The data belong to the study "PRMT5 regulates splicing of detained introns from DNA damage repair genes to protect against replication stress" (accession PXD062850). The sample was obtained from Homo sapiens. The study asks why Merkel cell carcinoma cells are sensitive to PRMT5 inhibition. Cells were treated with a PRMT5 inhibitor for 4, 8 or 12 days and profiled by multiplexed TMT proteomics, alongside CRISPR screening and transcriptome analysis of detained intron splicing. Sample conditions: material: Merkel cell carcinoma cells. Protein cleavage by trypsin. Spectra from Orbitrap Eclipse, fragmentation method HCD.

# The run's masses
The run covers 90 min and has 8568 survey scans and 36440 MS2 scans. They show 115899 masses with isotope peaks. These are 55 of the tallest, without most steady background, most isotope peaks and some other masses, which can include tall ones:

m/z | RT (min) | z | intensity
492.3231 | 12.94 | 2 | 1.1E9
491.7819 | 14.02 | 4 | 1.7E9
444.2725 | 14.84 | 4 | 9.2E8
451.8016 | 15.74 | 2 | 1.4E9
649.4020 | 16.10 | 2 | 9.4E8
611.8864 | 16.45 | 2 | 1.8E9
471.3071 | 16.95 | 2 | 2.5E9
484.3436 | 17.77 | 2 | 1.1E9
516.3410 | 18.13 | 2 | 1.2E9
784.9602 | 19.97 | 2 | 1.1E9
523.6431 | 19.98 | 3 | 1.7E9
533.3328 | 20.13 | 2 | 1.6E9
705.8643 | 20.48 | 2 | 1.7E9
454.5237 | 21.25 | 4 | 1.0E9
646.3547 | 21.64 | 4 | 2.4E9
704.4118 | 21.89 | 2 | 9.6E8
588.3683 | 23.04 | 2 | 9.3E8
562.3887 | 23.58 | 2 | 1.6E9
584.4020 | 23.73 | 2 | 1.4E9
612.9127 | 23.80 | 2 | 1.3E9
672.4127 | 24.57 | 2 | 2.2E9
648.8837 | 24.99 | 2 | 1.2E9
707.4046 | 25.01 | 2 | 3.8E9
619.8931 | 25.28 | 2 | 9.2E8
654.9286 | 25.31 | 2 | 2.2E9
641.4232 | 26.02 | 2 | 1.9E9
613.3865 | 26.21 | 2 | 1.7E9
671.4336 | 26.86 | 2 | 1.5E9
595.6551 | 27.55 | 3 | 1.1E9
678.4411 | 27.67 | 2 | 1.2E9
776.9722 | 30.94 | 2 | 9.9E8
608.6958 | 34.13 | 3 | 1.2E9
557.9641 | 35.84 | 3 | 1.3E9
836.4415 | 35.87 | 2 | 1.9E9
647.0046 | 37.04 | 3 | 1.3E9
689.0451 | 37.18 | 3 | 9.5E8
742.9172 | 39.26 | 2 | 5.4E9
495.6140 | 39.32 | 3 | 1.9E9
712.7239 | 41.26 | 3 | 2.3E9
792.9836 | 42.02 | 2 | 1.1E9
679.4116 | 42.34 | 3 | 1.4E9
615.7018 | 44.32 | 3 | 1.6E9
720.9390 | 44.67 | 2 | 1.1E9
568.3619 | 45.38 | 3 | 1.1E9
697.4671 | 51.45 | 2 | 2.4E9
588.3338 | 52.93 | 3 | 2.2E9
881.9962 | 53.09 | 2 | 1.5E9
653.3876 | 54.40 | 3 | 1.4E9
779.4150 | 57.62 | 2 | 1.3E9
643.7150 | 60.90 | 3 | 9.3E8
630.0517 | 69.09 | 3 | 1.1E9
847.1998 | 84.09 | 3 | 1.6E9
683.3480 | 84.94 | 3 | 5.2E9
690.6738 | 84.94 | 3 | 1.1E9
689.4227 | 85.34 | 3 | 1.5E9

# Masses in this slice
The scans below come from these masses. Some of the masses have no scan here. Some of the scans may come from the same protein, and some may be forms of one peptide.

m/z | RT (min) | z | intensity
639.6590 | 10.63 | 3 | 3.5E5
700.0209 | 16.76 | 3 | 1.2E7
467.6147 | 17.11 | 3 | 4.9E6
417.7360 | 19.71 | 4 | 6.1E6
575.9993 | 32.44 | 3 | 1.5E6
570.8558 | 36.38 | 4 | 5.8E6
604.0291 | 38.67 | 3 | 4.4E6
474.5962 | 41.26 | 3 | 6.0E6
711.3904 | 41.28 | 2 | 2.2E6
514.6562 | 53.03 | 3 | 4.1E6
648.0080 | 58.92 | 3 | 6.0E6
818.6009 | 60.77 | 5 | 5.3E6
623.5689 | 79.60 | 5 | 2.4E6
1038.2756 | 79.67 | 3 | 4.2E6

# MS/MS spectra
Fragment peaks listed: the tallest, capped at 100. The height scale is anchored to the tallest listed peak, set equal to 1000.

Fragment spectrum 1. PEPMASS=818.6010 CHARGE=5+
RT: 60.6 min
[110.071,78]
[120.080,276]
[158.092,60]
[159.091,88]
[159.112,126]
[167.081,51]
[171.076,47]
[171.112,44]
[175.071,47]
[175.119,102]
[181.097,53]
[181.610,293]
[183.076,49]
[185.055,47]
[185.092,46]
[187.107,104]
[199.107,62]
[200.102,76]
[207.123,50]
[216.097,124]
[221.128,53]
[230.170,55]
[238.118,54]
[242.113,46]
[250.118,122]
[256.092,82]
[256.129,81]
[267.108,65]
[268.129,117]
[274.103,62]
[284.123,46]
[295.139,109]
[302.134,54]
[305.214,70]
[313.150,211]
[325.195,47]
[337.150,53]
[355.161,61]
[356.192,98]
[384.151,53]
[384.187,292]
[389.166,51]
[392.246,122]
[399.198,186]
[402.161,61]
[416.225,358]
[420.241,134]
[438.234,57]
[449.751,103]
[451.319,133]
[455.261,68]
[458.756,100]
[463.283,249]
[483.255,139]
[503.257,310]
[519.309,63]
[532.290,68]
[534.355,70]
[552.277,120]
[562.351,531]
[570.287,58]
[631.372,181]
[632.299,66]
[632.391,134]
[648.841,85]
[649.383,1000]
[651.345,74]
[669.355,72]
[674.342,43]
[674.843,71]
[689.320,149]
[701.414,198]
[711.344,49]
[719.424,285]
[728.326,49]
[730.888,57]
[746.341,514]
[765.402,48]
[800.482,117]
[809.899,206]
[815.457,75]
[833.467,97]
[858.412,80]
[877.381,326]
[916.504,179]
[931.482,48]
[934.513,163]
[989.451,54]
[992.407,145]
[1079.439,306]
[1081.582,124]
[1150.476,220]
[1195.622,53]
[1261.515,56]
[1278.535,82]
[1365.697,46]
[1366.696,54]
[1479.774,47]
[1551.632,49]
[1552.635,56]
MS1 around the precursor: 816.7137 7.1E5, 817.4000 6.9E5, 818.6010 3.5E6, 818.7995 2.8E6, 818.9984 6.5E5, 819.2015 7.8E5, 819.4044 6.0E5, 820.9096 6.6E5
Hits:
#1 [+304.2071]-SAVSPSTFNTSIPTNAVSVVSSVDSAQASDMGGESPGSR with an M+1 precursor - secure
Protein: Lipopolysaccharide-responsive and beige-like anchor protein (LRBA, P50851)
Identified fragments: y1 at 175.119, y4 at 416.225, y5 at 503.257, y6 at 632.299, y7 at 689.320, y8 at 746.341, y9 at 877.381, y10 at 992.407, y11 at 1079.439, y12 at 1150.476, y13 at 1278.535, y16 at 1551.632, b1 at 392.246, b2 at 463.283, b3 at 562.351, b4 at 649.383, b6 at 833.467, b7 at 934.513, b8 at 1081.582, b9 at 1195.622, y1-NH3 at 158.092, y4-NH3 at 399.198, y4-NH3 2+ at 200.102, y8-H2O at 728.326, y13-NH3 at 1261.515, b4-H2O at 631.372, b6-H2O at 815.457, b7-H2O at 916.504, b11-H2O at 1365.697, b12-NH3 at 1479.774, a3 at 534.355, VS-CO internal at 159.112, SP-H2O internal at 167.081, AV internal at 171.112, SS internal at 175.071, PT-H2O internal at 181.097, SP internal at 185.092, VS internal at 187.107, PT internal at 199.107, NT internal at 216.097, SPG internal at 242.113, DSA-H2O internal at 256.092, DSA internal at 274.103, SVD-H2O internal at 284.123, PTN-H2O internal at 295.139, SVD internal at 302.134, PTN internal at 313.150, PTNA internal at 384.187, SSVD internal at 389.166, DSAQ internal at 402.161, PTNAV internal at 483.255, PTNAVS internal at 570.287, immonium F at 120.080, tag ion at 305.214, b11-H2O isotope at 1366.696, y16 isotope at 1552.635

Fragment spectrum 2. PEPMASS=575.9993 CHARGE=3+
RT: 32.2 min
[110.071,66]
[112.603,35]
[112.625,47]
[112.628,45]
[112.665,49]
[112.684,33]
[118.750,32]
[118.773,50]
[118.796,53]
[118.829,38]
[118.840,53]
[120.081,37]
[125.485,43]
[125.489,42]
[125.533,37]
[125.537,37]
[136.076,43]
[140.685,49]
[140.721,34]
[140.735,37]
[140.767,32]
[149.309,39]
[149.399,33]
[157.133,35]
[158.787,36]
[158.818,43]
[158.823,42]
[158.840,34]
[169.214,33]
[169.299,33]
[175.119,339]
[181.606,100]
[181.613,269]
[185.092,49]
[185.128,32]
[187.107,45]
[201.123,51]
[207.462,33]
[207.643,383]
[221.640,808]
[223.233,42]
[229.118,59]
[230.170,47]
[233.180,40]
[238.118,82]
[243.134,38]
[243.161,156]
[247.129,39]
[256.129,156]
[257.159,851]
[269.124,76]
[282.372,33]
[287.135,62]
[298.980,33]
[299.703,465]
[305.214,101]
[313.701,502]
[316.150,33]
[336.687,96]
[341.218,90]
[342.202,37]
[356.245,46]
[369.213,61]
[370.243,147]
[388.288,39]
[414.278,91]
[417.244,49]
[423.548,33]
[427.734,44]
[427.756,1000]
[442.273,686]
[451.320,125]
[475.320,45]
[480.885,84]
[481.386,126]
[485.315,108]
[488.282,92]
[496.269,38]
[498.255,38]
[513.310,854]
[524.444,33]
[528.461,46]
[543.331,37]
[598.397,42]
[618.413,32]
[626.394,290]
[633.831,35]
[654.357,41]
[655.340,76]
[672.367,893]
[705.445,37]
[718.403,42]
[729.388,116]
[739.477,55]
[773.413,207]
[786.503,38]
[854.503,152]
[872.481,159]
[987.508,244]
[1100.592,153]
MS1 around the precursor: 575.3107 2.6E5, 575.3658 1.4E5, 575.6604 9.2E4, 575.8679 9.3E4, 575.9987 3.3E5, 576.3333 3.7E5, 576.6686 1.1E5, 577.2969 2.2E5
Hits:
#1 [+304.2071]-HALLDVTPSAIER - secure
Protein: Tight junction protein ZO-3 (TJP3, O95049)
Identified fragments: y1 at 175.119, y3 at 417.244, y4 at 488.282, y6 at 672.367, y6 2+ at 336.687, y7 at 773.413, y8 at 872.481, y9 at 987.508, y10 at 1100.592, b1 at 442.273, b1 2+ at 221.640, b2 at 513.310, b2 2+ at 257.159, b3 at 626.394, b3 2+ at 313.701, b4 at 739.477, b4 2+ at 370.243, b5 at 854.503, b5 2+ at 427.756, y2-NH3 at 287.135, y6-H2O at 654.357, y6-NH3 at 655.340, a1 at 414.278, a2 at 485.315, a3 at 598.397, AL-CO internal at 157.133, PS internal at 185.092, AL internal at 185.128, VT internal at 201.123, LD internal at 229.118, PSA-H2O internal at 238.118, IE internal at 243.134, PSA internal at 256.129, DVT internal at 316.150, LLD internal at 342.202, PSAI internal at 369.213, PSAIE internal at 498.255, immonium H at 110.071, tag ion at 305.214

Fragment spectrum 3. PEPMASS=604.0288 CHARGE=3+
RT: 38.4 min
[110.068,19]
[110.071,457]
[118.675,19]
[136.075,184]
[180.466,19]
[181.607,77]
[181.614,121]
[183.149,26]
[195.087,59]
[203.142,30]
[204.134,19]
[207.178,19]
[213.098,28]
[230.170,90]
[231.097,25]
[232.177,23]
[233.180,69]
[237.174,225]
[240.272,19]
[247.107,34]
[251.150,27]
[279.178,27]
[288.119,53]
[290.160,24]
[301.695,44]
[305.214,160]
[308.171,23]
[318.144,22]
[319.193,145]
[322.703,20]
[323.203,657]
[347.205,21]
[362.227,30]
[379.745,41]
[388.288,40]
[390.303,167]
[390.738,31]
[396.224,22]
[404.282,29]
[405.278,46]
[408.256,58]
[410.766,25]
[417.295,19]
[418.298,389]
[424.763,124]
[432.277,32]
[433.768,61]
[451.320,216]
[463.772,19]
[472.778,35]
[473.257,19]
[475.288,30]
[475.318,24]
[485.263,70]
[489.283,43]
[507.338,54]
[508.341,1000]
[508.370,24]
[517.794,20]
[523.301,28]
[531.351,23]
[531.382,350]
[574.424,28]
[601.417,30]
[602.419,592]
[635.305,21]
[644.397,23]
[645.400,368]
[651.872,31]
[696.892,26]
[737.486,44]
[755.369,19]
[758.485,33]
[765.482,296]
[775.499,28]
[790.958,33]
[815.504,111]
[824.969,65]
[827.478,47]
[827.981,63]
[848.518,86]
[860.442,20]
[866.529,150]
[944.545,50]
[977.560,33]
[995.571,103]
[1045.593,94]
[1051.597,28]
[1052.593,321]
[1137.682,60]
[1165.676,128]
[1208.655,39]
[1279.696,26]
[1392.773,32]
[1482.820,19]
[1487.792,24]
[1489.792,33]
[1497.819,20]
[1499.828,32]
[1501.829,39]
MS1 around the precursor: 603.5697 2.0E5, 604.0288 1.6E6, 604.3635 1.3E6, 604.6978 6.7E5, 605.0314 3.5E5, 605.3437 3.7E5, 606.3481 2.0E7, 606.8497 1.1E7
Hits:
#1 [+304.2071]-ILAYTEGLHGK[+304.2071] - secure
Protein: Lipopolysaccharide-responsive and beige-like anchor protein (LRBA, P50851)
Identified fragments: y1 at 451.320, y2 at 508.341, y3 at 645.400, y3 2+ at 323.203, y4 at 758.485, y4 2+ at 379.745, y5 at 815.504, y5 2+ at 408.256, y6 at 944.545, y6 2+ at 472.778, y7 at 1045.593, y7 2+ at 523.301, y8 at 1208.655, y9 at 1279.696, y10 at 1392.773, y10 2+ at 696.892, b1 at 418.298, b2 at 531.382, b3 at 602.419, b4 at 765.482, b5 at 866.529, b6 at 995.571, b7 at 1052.593, b8 at 1165.676, b9 2+ at 651.872, y6-H2O 2+ at 463.772, b5-H2O at 848.518, b6-H2O at 977.560, a1 at 390.303, a3 at 574.424, a4 at 737.486, a8 at 1137.682, HG internal at 195.087, TE internal at 231.097, LH internal at 251.150, TEG internal at 288.119, GLH internal at 308.171, immonium H at 110.071, immonium Y at 136.075, tag ion at 305.214

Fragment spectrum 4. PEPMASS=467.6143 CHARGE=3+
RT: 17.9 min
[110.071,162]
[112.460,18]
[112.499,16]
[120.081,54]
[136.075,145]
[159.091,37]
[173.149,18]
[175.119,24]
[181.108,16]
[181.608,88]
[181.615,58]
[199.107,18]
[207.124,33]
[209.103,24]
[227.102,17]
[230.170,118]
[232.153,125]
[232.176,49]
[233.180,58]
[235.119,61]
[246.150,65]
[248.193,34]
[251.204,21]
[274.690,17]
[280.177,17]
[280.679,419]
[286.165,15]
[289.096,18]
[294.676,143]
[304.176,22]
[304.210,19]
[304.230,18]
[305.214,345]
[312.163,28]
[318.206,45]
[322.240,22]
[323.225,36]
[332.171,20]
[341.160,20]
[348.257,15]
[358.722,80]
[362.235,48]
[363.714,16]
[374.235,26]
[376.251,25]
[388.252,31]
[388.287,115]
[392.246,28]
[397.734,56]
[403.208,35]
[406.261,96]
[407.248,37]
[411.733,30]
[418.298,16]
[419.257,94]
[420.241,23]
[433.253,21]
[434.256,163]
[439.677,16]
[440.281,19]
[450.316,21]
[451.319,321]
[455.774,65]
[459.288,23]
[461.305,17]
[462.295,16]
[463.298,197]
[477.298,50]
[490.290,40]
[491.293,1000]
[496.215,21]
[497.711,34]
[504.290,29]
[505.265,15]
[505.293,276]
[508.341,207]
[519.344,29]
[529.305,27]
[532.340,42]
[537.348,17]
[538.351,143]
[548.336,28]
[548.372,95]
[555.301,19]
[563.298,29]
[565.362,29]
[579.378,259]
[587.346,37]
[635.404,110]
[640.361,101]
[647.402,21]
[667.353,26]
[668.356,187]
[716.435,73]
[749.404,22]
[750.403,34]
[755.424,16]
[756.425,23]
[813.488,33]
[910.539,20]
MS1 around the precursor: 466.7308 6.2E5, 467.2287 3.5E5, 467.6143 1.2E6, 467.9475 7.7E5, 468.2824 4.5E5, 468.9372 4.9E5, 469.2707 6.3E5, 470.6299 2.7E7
Hits:
#1 [+304.2071]-WPPHAGK[+304.2071] - secure
Protein: Lipopolysaccharide-responsive and beige-like anchor protein (LRBA, P50851)
Identified fragments: y1 at 451.319, y2 at 508.341, y3 at 579.378, y4 at 716.435, y4 2+ at 358.722, y5 at 813.488, y5 2+ at 407.248, y6 at 910.539, y6 2+ at 455.774, b1 at 491.293, b4 2+ at 411.733, a1 at 463.298, PPH internal at 332.171, PPHA internal at 403.208, immonium H at 110.071, immonium W at 159.091, tag ion at 305.214

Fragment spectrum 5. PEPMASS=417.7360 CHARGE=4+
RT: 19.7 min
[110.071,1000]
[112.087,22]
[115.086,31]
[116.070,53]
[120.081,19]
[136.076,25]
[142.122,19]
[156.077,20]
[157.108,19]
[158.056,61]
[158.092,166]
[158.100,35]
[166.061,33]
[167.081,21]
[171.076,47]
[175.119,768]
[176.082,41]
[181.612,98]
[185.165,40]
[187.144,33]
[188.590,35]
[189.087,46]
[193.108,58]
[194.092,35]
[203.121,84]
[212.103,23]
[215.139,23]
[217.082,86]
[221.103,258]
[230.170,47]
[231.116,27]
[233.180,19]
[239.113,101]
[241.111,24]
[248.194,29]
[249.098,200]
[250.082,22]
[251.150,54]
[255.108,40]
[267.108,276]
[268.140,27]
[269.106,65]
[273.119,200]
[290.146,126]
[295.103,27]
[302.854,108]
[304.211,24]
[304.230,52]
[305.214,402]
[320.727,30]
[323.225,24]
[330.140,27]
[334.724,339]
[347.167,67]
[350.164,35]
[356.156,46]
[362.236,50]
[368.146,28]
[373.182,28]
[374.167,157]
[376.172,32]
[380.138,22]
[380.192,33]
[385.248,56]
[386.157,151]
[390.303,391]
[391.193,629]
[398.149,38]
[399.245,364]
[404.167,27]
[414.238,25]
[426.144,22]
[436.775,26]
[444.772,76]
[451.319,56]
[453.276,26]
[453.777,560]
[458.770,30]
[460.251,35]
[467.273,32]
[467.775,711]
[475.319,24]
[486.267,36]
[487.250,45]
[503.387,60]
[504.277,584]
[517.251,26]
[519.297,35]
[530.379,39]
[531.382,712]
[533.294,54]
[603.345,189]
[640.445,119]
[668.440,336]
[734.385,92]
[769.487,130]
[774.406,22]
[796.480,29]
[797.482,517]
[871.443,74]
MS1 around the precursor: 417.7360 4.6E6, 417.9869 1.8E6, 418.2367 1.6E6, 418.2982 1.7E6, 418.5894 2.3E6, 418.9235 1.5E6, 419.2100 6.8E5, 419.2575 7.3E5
Hits:
#1 [+304.2071]-LIHEHMVITDR - secure
Protein: Integral membrane protein 2B (ITM2B, Q9Y287)
Identified fragments: y1 at 175.119, y2 at 290.146, y3 at 391.193, y4 at 504.277, y5 at 603.345, y6 at 734.385, y7 at 871.443, b2 at 531.382, b3 at 668.440, b3 2+ at 334.724, b4 at 797.482, b4 2+ at 399.245, b5 2+ at 467.775, b6 2+ at 533.294, y1-H2O at 157.108, y1-NH3 at 158.092, y2-NH3 at 273.119, y3-H2O at 373.182, y3-NH3 at 374.167, y4-H2O at 486.267, y4-NH3 at 487.250, b5-H2O 2+ at 458.770, a1 at 390.303, a2 at 503.387, a3 at 640.445, a4 at 769.487, IT-CO internal at 187.144, TD-CO internal at 189.087, MV-CO internal at 203.121, IT internal at 215.139, TD internal at 217.082, MV internal at 231.116, HE-CO internal at 239.113, HM-CO internal at 241.111, HE-H2O internal at 249.098, IH internal at 251.150, HE internal at 267.108, HM internal at 269.106, EHM-H2O internal at 380.138, IHE internal at 380.192, HEH-H2O internal at 386.157, EHM internal at 398.149, HEH internal at 404.167, IHEH internal at 517.251, immonium H at 110.071, immonium R-NH3 at 112.087, tag ion at 305.214

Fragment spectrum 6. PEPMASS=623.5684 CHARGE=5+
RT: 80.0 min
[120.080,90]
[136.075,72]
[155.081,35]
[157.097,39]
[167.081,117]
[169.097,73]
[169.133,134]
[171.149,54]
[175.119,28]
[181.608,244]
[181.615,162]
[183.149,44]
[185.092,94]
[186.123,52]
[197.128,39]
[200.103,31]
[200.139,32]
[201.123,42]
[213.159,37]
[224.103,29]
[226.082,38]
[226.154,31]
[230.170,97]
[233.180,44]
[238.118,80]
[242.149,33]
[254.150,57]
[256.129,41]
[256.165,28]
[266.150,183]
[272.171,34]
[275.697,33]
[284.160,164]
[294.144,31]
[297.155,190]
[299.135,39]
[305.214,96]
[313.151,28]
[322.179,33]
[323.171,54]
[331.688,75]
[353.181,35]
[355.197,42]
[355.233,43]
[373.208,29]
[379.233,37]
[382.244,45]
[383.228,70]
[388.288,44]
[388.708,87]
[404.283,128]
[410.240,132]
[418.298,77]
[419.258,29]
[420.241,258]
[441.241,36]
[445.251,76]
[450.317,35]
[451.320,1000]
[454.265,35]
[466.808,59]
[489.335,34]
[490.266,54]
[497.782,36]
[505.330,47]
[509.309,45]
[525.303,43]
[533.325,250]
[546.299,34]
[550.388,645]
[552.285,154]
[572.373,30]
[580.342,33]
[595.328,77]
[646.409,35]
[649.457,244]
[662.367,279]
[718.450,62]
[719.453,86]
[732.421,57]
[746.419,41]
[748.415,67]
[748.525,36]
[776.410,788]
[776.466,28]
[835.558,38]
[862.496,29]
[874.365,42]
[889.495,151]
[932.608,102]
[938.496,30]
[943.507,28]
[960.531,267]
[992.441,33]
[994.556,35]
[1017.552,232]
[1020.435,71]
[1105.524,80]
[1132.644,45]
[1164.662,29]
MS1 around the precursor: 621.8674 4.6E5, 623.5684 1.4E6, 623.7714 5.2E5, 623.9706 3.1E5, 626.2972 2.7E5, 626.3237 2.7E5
Hits:
#1 [+304.2071]-DLENLAGPVSLSTPAQLVAPSVVVK[+304.2071] with an M+1 precursor - secure
Protein: Lipopolysaccharide-responsive and beige-like anchor protein (LRBA, P50851)
Identified fragments: y1 at 451.320, y2 at 550.388, y2 2+ at 275.697, y3 at 649.457, y4 at 748.525, y5 at 835.558, y6 at 932.608, y6 2+ at 466.808, b1 at 420.241, b2 at 533.325, b3 at 662.367, b4 at 776.410, b5 at 889.495, b6 at 960.531, b7 at 1017.552, b6-NH3 at 943.507, a2 at 505.330, a4 at 748.415, GP internal at 155.081, PS-CO internal at 157.097, PS-H2O internal at 167.081, PA internal at 169.097, PV-CO internal at 169.133, PS internal at 185.092, PV internal at 197.128, AQ internal at 200.103, SL internal at 201.123, LV internal at 213.159, APS-H2O internal at 238.118, QL internal at 242.149, GPV internal at 254.150, APS internal at 256.129, PVS-H2O internal at 266.150, PVS internal at 284.160, PAQ internal at 297.155, VAPS internal at 355.197, PSVV internal at 383.228, PAQL internal at 410.240, PAQLV internal at 509.309, PAQLVA internal at 580.342, tag ion at 305.214

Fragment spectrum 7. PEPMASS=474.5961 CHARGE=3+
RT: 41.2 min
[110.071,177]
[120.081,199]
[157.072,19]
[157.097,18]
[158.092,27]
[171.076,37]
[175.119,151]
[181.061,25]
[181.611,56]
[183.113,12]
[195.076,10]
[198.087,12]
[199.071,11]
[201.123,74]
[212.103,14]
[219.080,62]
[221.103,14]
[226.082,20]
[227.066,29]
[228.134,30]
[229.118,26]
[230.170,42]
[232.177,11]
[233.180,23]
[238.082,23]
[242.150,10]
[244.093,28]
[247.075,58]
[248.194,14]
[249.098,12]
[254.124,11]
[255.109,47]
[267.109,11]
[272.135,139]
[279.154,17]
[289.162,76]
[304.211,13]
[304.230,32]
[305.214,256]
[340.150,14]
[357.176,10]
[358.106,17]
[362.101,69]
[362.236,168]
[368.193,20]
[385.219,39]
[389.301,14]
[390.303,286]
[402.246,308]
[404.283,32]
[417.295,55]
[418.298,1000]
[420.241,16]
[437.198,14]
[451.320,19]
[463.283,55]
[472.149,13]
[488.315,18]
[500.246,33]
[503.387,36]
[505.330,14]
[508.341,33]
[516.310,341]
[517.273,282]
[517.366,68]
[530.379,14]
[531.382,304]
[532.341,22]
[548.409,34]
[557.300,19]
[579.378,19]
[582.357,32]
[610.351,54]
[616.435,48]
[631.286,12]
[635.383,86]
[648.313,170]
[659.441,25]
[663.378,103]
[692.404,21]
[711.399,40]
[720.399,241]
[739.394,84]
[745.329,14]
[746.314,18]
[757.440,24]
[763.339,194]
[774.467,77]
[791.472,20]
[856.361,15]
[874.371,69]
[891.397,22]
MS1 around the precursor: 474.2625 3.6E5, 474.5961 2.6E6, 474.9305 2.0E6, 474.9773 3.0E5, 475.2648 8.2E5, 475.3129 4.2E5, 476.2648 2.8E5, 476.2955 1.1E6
Hits:
#1 [+304.2071]-LLQDMDINR - secure
Protein: Lipopolysaccharide-responsive and beige-like anchor protein (LRBA, P50851)
Identified fragments: y1 at 175.119, y2 at 289.162, y3 at 402.246, y4 at 517.273, y5 at 648.313, y6 at 763.339, y7 at 891.397, b1 at 418.298, b2 at 531.382, b3 at 659.441, b4 at 774.467, y1-NH3 at 158.092, y2-NH3 at 272.135, y3-NH3 at 385.219, y4-NH3 at 500.246, y5-NH3 at 631.286, y6-H2O at 745.329, y6-NH3 at 746.314, y7-NH3 at 874.371, y7-H2O 2+ at 437.198, b4-NH3 at 757.440, a1 at 390.303, a2 at 503.387, DI-CO internal at 201.123, DM-CO internal at 219.080, IN internal at 228.134, DI internal at 229.118, LQ internal at 242.150, QD internal at 244.093, DM internal at 247.075, LQD internal at 357.176, DMD internal at 362.101, tag ion at 305.214

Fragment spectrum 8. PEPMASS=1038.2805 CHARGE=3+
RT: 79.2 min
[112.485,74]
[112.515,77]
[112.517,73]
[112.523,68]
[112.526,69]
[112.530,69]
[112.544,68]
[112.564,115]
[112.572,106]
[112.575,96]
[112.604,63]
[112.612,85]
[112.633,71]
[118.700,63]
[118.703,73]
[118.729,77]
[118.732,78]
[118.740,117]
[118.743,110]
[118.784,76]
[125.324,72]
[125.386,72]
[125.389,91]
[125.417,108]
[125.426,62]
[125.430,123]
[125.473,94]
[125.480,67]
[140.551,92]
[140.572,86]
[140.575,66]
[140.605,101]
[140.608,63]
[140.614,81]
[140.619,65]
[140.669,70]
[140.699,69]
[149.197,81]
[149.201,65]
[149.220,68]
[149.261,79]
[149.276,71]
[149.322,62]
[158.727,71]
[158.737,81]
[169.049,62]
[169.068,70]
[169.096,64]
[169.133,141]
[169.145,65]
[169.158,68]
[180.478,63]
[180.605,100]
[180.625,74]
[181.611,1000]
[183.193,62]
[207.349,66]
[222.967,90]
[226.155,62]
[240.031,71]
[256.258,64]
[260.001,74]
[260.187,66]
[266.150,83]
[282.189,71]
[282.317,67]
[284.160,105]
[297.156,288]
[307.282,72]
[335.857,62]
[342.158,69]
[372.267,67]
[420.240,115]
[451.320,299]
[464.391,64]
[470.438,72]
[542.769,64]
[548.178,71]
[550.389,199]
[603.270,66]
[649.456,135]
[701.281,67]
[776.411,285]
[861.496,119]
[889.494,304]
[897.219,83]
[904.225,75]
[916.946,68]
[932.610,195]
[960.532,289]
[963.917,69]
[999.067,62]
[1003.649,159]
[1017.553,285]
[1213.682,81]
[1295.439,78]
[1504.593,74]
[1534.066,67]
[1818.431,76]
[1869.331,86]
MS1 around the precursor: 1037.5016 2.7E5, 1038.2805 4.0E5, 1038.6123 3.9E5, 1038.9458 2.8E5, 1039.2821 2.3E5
Hits:
#1 [+304.2071]-DLENLAGPVSLSTPAQLVAPSVVVK[+304.2071] - probable
Protein: Lipopolysaccharide-responsive and beige-like anchor protein (LRBA, P50851)
Identified fragments: y1 at 451.320, y2 at 550.389, y3 at 649.456, y6 at 932.610, y7 at 1003.649, b1 at 420.240, b4 at 776.411, b5 at 889.494, b6 at 960.532, b7 at 1017.553, b9 at 1213.682, a5 at 861.496, PVS-H2O internal at 266.150, PVS internal at 284.160, PAQ internal at 297.156

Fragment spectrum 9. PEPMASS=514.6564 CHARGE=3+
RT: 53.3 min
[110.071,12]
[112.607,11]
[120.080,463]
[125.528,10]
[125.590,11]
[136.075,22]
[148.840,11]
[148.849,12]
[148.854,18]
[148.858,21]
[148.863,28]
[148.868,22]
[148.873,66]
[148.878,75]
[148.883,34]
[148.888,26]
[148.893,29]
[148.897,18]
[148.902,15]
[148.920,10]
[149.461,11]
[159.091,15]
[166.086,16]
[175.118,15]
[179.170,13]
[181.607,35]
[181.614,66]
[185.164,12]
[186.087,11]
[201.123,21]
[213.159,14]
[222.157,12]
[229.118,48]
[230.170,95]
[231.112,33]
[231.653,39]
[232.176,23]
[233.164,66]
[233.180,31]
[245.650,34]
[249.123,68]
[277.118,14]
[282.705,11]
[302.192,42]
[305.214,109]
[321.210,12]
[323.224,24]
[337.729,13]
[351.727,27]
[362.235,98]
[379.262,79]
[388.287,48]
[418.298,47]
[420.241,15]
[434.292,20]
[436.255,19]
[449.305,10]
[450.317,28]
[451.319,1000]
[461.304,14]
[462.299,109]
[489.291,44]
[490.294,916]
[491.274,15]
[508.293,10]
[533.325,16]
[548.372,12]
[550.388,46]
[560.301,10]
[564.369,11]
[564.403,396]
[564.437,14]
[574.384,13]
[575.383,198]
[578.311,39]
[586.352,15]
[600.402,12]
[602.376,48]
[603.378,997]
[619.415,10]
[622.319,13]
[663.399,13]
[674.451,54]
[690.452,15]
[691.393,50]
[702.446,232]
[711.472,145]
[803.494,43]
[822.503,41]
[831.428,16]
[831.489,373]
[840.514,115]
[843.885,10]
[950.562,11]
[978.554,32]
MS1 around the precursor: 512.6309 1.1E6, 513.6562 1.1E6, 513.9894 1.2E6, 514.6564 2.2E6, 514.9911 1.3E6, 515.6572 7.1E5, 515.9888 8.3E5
Hits:
#1 [+304.2071]-GQLVEFLK[+304.2071] - secure
Protein: Cyclin-G-associated kinase (GAK, O14976)
Identified fragments: y1 at 451.319, y2 at 564.403, y2 2+ at 282.705, y3 at 711.472, y4 at 840.514, b1 at 362.235, b2 at 490.294, b3 at 603.378, b4 at 702.446, b5 at 831.489, b6 at 978.554, y1-NH3 at 434.292, y4-H2O at 822.503, b3-NH3 at 586.352, a2 at 462.299, a3 at 575.383, a4 at 674.451, a5 at 803.494, a6 at 950.562, LV-CO internal at 185.164, VE-CO internal at 201.123, LV internal at 213.159, VE internal at 229.118, EF-CO internal at 249.123, EF internal at 277.118, immonium F at 120.080, tag ion at 305.214

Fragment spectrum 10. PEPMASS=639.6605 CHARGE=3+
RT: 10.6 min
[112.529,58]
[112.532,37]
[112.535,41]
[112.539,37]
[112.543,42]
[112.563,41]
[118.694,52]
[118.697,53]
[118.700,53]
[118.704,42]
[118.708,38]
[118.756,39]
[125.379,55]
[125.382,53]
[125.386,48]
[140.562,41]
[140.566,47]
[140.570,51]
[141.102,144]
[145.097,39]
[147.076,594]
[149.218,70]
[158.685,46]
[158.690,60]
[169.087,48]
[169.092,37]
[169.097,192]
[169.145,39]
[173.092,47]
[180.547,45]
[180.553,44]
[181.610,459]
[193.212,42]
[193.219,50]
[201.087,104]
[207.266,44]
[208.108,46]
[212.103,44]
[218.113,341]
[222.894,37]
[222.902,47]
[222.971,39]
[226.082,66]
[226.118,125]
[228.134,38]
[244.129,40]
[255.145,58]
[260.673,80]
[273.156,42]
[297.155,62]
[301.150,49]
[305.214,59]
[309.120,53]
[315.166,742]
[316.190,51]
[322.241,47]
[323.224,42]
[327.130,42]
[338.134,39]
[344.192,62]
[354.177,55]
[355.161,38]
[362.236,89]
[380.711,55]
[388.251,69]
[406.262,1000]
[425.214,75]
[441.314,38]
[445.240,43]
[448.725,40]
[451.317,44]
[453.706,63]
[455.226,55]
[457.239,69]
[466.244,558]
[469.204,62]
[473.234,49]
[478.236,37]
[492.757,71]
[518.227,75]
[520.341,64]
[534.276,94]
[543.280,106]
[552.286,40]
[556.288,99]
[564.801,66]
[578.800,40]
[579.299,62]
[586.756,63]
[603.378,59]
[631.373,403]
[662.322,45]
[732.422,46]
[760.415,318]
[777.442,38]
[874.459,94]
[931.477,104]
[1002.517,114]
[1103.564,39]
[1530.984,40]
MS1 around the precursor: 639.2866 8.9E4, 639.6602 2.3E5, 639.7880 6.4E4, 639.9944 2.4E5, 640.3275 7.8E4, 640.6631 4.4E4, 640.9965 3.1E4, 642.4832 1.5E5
Hits:
#1 [+304.2071]-TPQENGATAGSGVQPAQ - secure
Protein: 1-acyl-sn-glycerol-3-phosphate acyltransferase beta (AGPAT2, O15120)
Identified fragments: y1 at 147.076, y2 at 218.113, y3 at 315.166, b1 at 406.262, b3 at 631.373, b4 at 760.415, b5 at 874.459, b6 at 931.477, b7 at 1002.517, b8 at 1103.564, y2-NH3 at 201.087, y3-H2O at 297.155, y4-H2O at 425.214, a3 at 603.378, a4 at 732.422, PA-CO internal at 141.102, AT-CO internal at 145.097, PA internal at 169.097, AT internal at 173.092, PQ internal at 226.118, VQ internal at 228.134, ATA internal at 244.129, GATA internal at 301.150, PQE internal at 355.161, PQEN internal at 469.204, tag ion at 305.214

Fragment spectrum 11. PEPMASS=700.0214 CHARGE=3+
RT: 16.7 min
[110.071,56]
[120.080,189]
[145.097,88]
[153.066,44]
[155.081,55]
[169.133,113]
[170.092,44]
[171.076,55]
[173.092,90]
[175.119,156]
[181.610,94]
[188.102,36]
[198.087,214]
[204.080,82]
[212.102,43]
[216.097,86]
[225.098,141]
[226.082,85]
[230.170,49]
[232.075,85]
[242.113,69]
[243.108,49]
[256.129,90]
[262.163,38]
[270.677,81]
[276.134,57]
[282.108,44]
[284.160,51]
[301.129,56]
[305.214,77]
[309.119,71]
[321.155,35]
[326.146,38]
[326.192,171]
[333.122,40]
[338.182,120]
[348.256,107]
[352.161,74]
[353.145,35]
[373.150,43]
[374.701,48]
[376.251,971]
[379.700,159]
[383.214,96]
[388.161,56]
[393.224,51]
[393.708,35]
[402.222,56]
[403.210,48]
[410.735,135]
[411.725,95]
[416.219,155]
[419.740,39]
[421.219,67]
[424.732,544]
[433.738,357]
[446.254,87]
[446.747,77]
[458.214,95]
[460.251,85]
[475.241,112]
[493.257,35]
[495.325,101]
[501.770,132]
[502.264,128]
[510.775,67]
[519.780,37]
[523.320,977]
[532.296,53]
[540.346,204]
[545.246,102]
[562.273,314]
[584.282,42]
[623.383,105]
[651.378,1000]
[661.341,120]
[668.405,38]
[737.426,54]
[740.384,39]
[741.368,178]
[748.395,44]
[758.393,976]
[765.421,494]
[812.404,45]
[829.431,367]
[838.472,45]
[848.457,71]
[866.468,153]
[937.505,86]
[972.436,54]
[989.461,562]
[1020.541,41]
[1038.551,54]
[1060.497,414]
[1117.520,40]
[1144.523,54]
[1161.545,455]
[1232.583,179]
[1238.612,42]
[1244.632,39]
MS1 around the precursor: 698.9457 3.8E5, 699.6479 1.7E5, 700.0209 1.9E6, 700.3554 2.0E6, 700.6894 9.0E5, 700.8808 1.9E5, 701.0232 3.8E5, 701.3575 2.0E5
Hits:
#1 [+304.2071]-AFQNTATAC[+57.0215]APVSHYR - secure
Protein: Phosphorylated adapter RNA export protein (PHAX, Q9H814)
Identified fragments: y1 at 175.119, y2 at 338.182, y3 at 475.241, y4 at 562.273, y5 at 661.341, y6 at 758.393, y6 2+ at 379.700, y7 at 829.431, y8 at 989.461, y9 at 1060.497, y10 at 1161.545, y11 at 1232.583, b1 at 376.251, b2 at 523.320, b3 at 651.378, b4 at 765.421, b5 at 866.468, b6 at 937.505, b7 at 1038.551, y2-NH3 at 321.155, y3-NH3 at 458.214, y4-NH3 at 545.246, y6-H2O at 740.384, y6-NH3 at 741.368, y7-NH3 at 812.404, y8-NH3 at 972.436, y10-NH3 at 1144.523, b4-NH3 at 748.395, b5-H2O at 848.457, b7-H2O at 1020.541, a1 at 348.256, a2 at 495.325, a3 at 623.383, a4 at 737.426, a5 at 838.472, TA-CO internal at 145.097, TA-H2O internal at 155.081, TA internal at 173.092, NT-CO internal at 188.102, NT-H2O internal at 198.087, AC[+57.0215]-CO internal at 204.080, NT internal at 216.097, SH internal at 225.098, AC[+57.0215] internal at 232.075, QN internal at 243.108, FQ internal at 276.134, PVS internal at 284.160, HY internal at 301.129, TAC[+57.0215] internal at 333.122, SHY internal at 388.161, PVSH internal at 421.219, PVSHY internal at 584.282, immonium H at 110.071, immonium F at 120.080, tag ion at 305.214

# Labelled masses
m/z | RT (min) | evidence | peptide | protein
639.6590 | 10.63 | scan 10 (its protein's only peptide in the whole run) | [+304.2071]-TPQENGATAGSGVQPAQ | AGPAT2 (rests on one peptide)
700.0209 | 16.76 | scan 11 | [+304.2071]-AFQNTATAC[+57.0215]APVSHYR | PHAX
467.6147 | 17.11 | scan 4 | [+304.2071]-WPPHAGK[+304.2071] | LRBA
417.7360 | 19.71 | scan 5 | [+304.2071]-LIHEHMVITDR | ITM2B
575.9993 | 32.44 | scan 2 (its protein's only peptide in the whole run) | [+304.2071]-HALLDVTPSAIER | TJP3 (rests on one peptide)
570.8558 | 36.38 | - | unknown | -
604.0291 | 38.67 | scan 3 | [+304.2071]-ILAYTEGLHGK[+304.2071] | LRBA
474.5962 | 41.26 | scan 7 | [+304.2071]-LLQDMDINR | LRBA
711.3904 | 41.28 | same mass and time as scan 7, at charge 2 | [+304.2071]-LLQDMDINR | LRBA
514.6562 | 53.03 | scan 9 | [+304.2071]-GQLVEFLK[+304.2071] | GAK
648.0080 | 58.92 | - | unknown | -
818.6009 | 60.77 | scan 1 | [+304.2071]-SAVSPSTFNTSIPTNAVSVVSSVDSAQASDMGGESPGSR with an M+1 precursor | LRBA
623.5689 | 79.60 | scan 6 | [+304.2071]-DLENLAGPVSLSTPAQLVAPSVVVK[+304.2071] with an M+1 precursor | LRBA
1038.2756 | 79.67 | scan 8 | [+304.2071]-DLENLAGPVSLSTPAQLVAPSVVVK[+304.2071] | LRBA

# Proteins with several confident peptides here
- Scans 1, 3, 4, 6, 7 and 8: 5 peptides of Lipopolysaccharide-responsive and beige-like anchor protein (LRBA, P50851). These scans cover residues 183-189, 1506-1514, 1733-1771, 2070-2094 and 2122-2132 of its 2863 residues.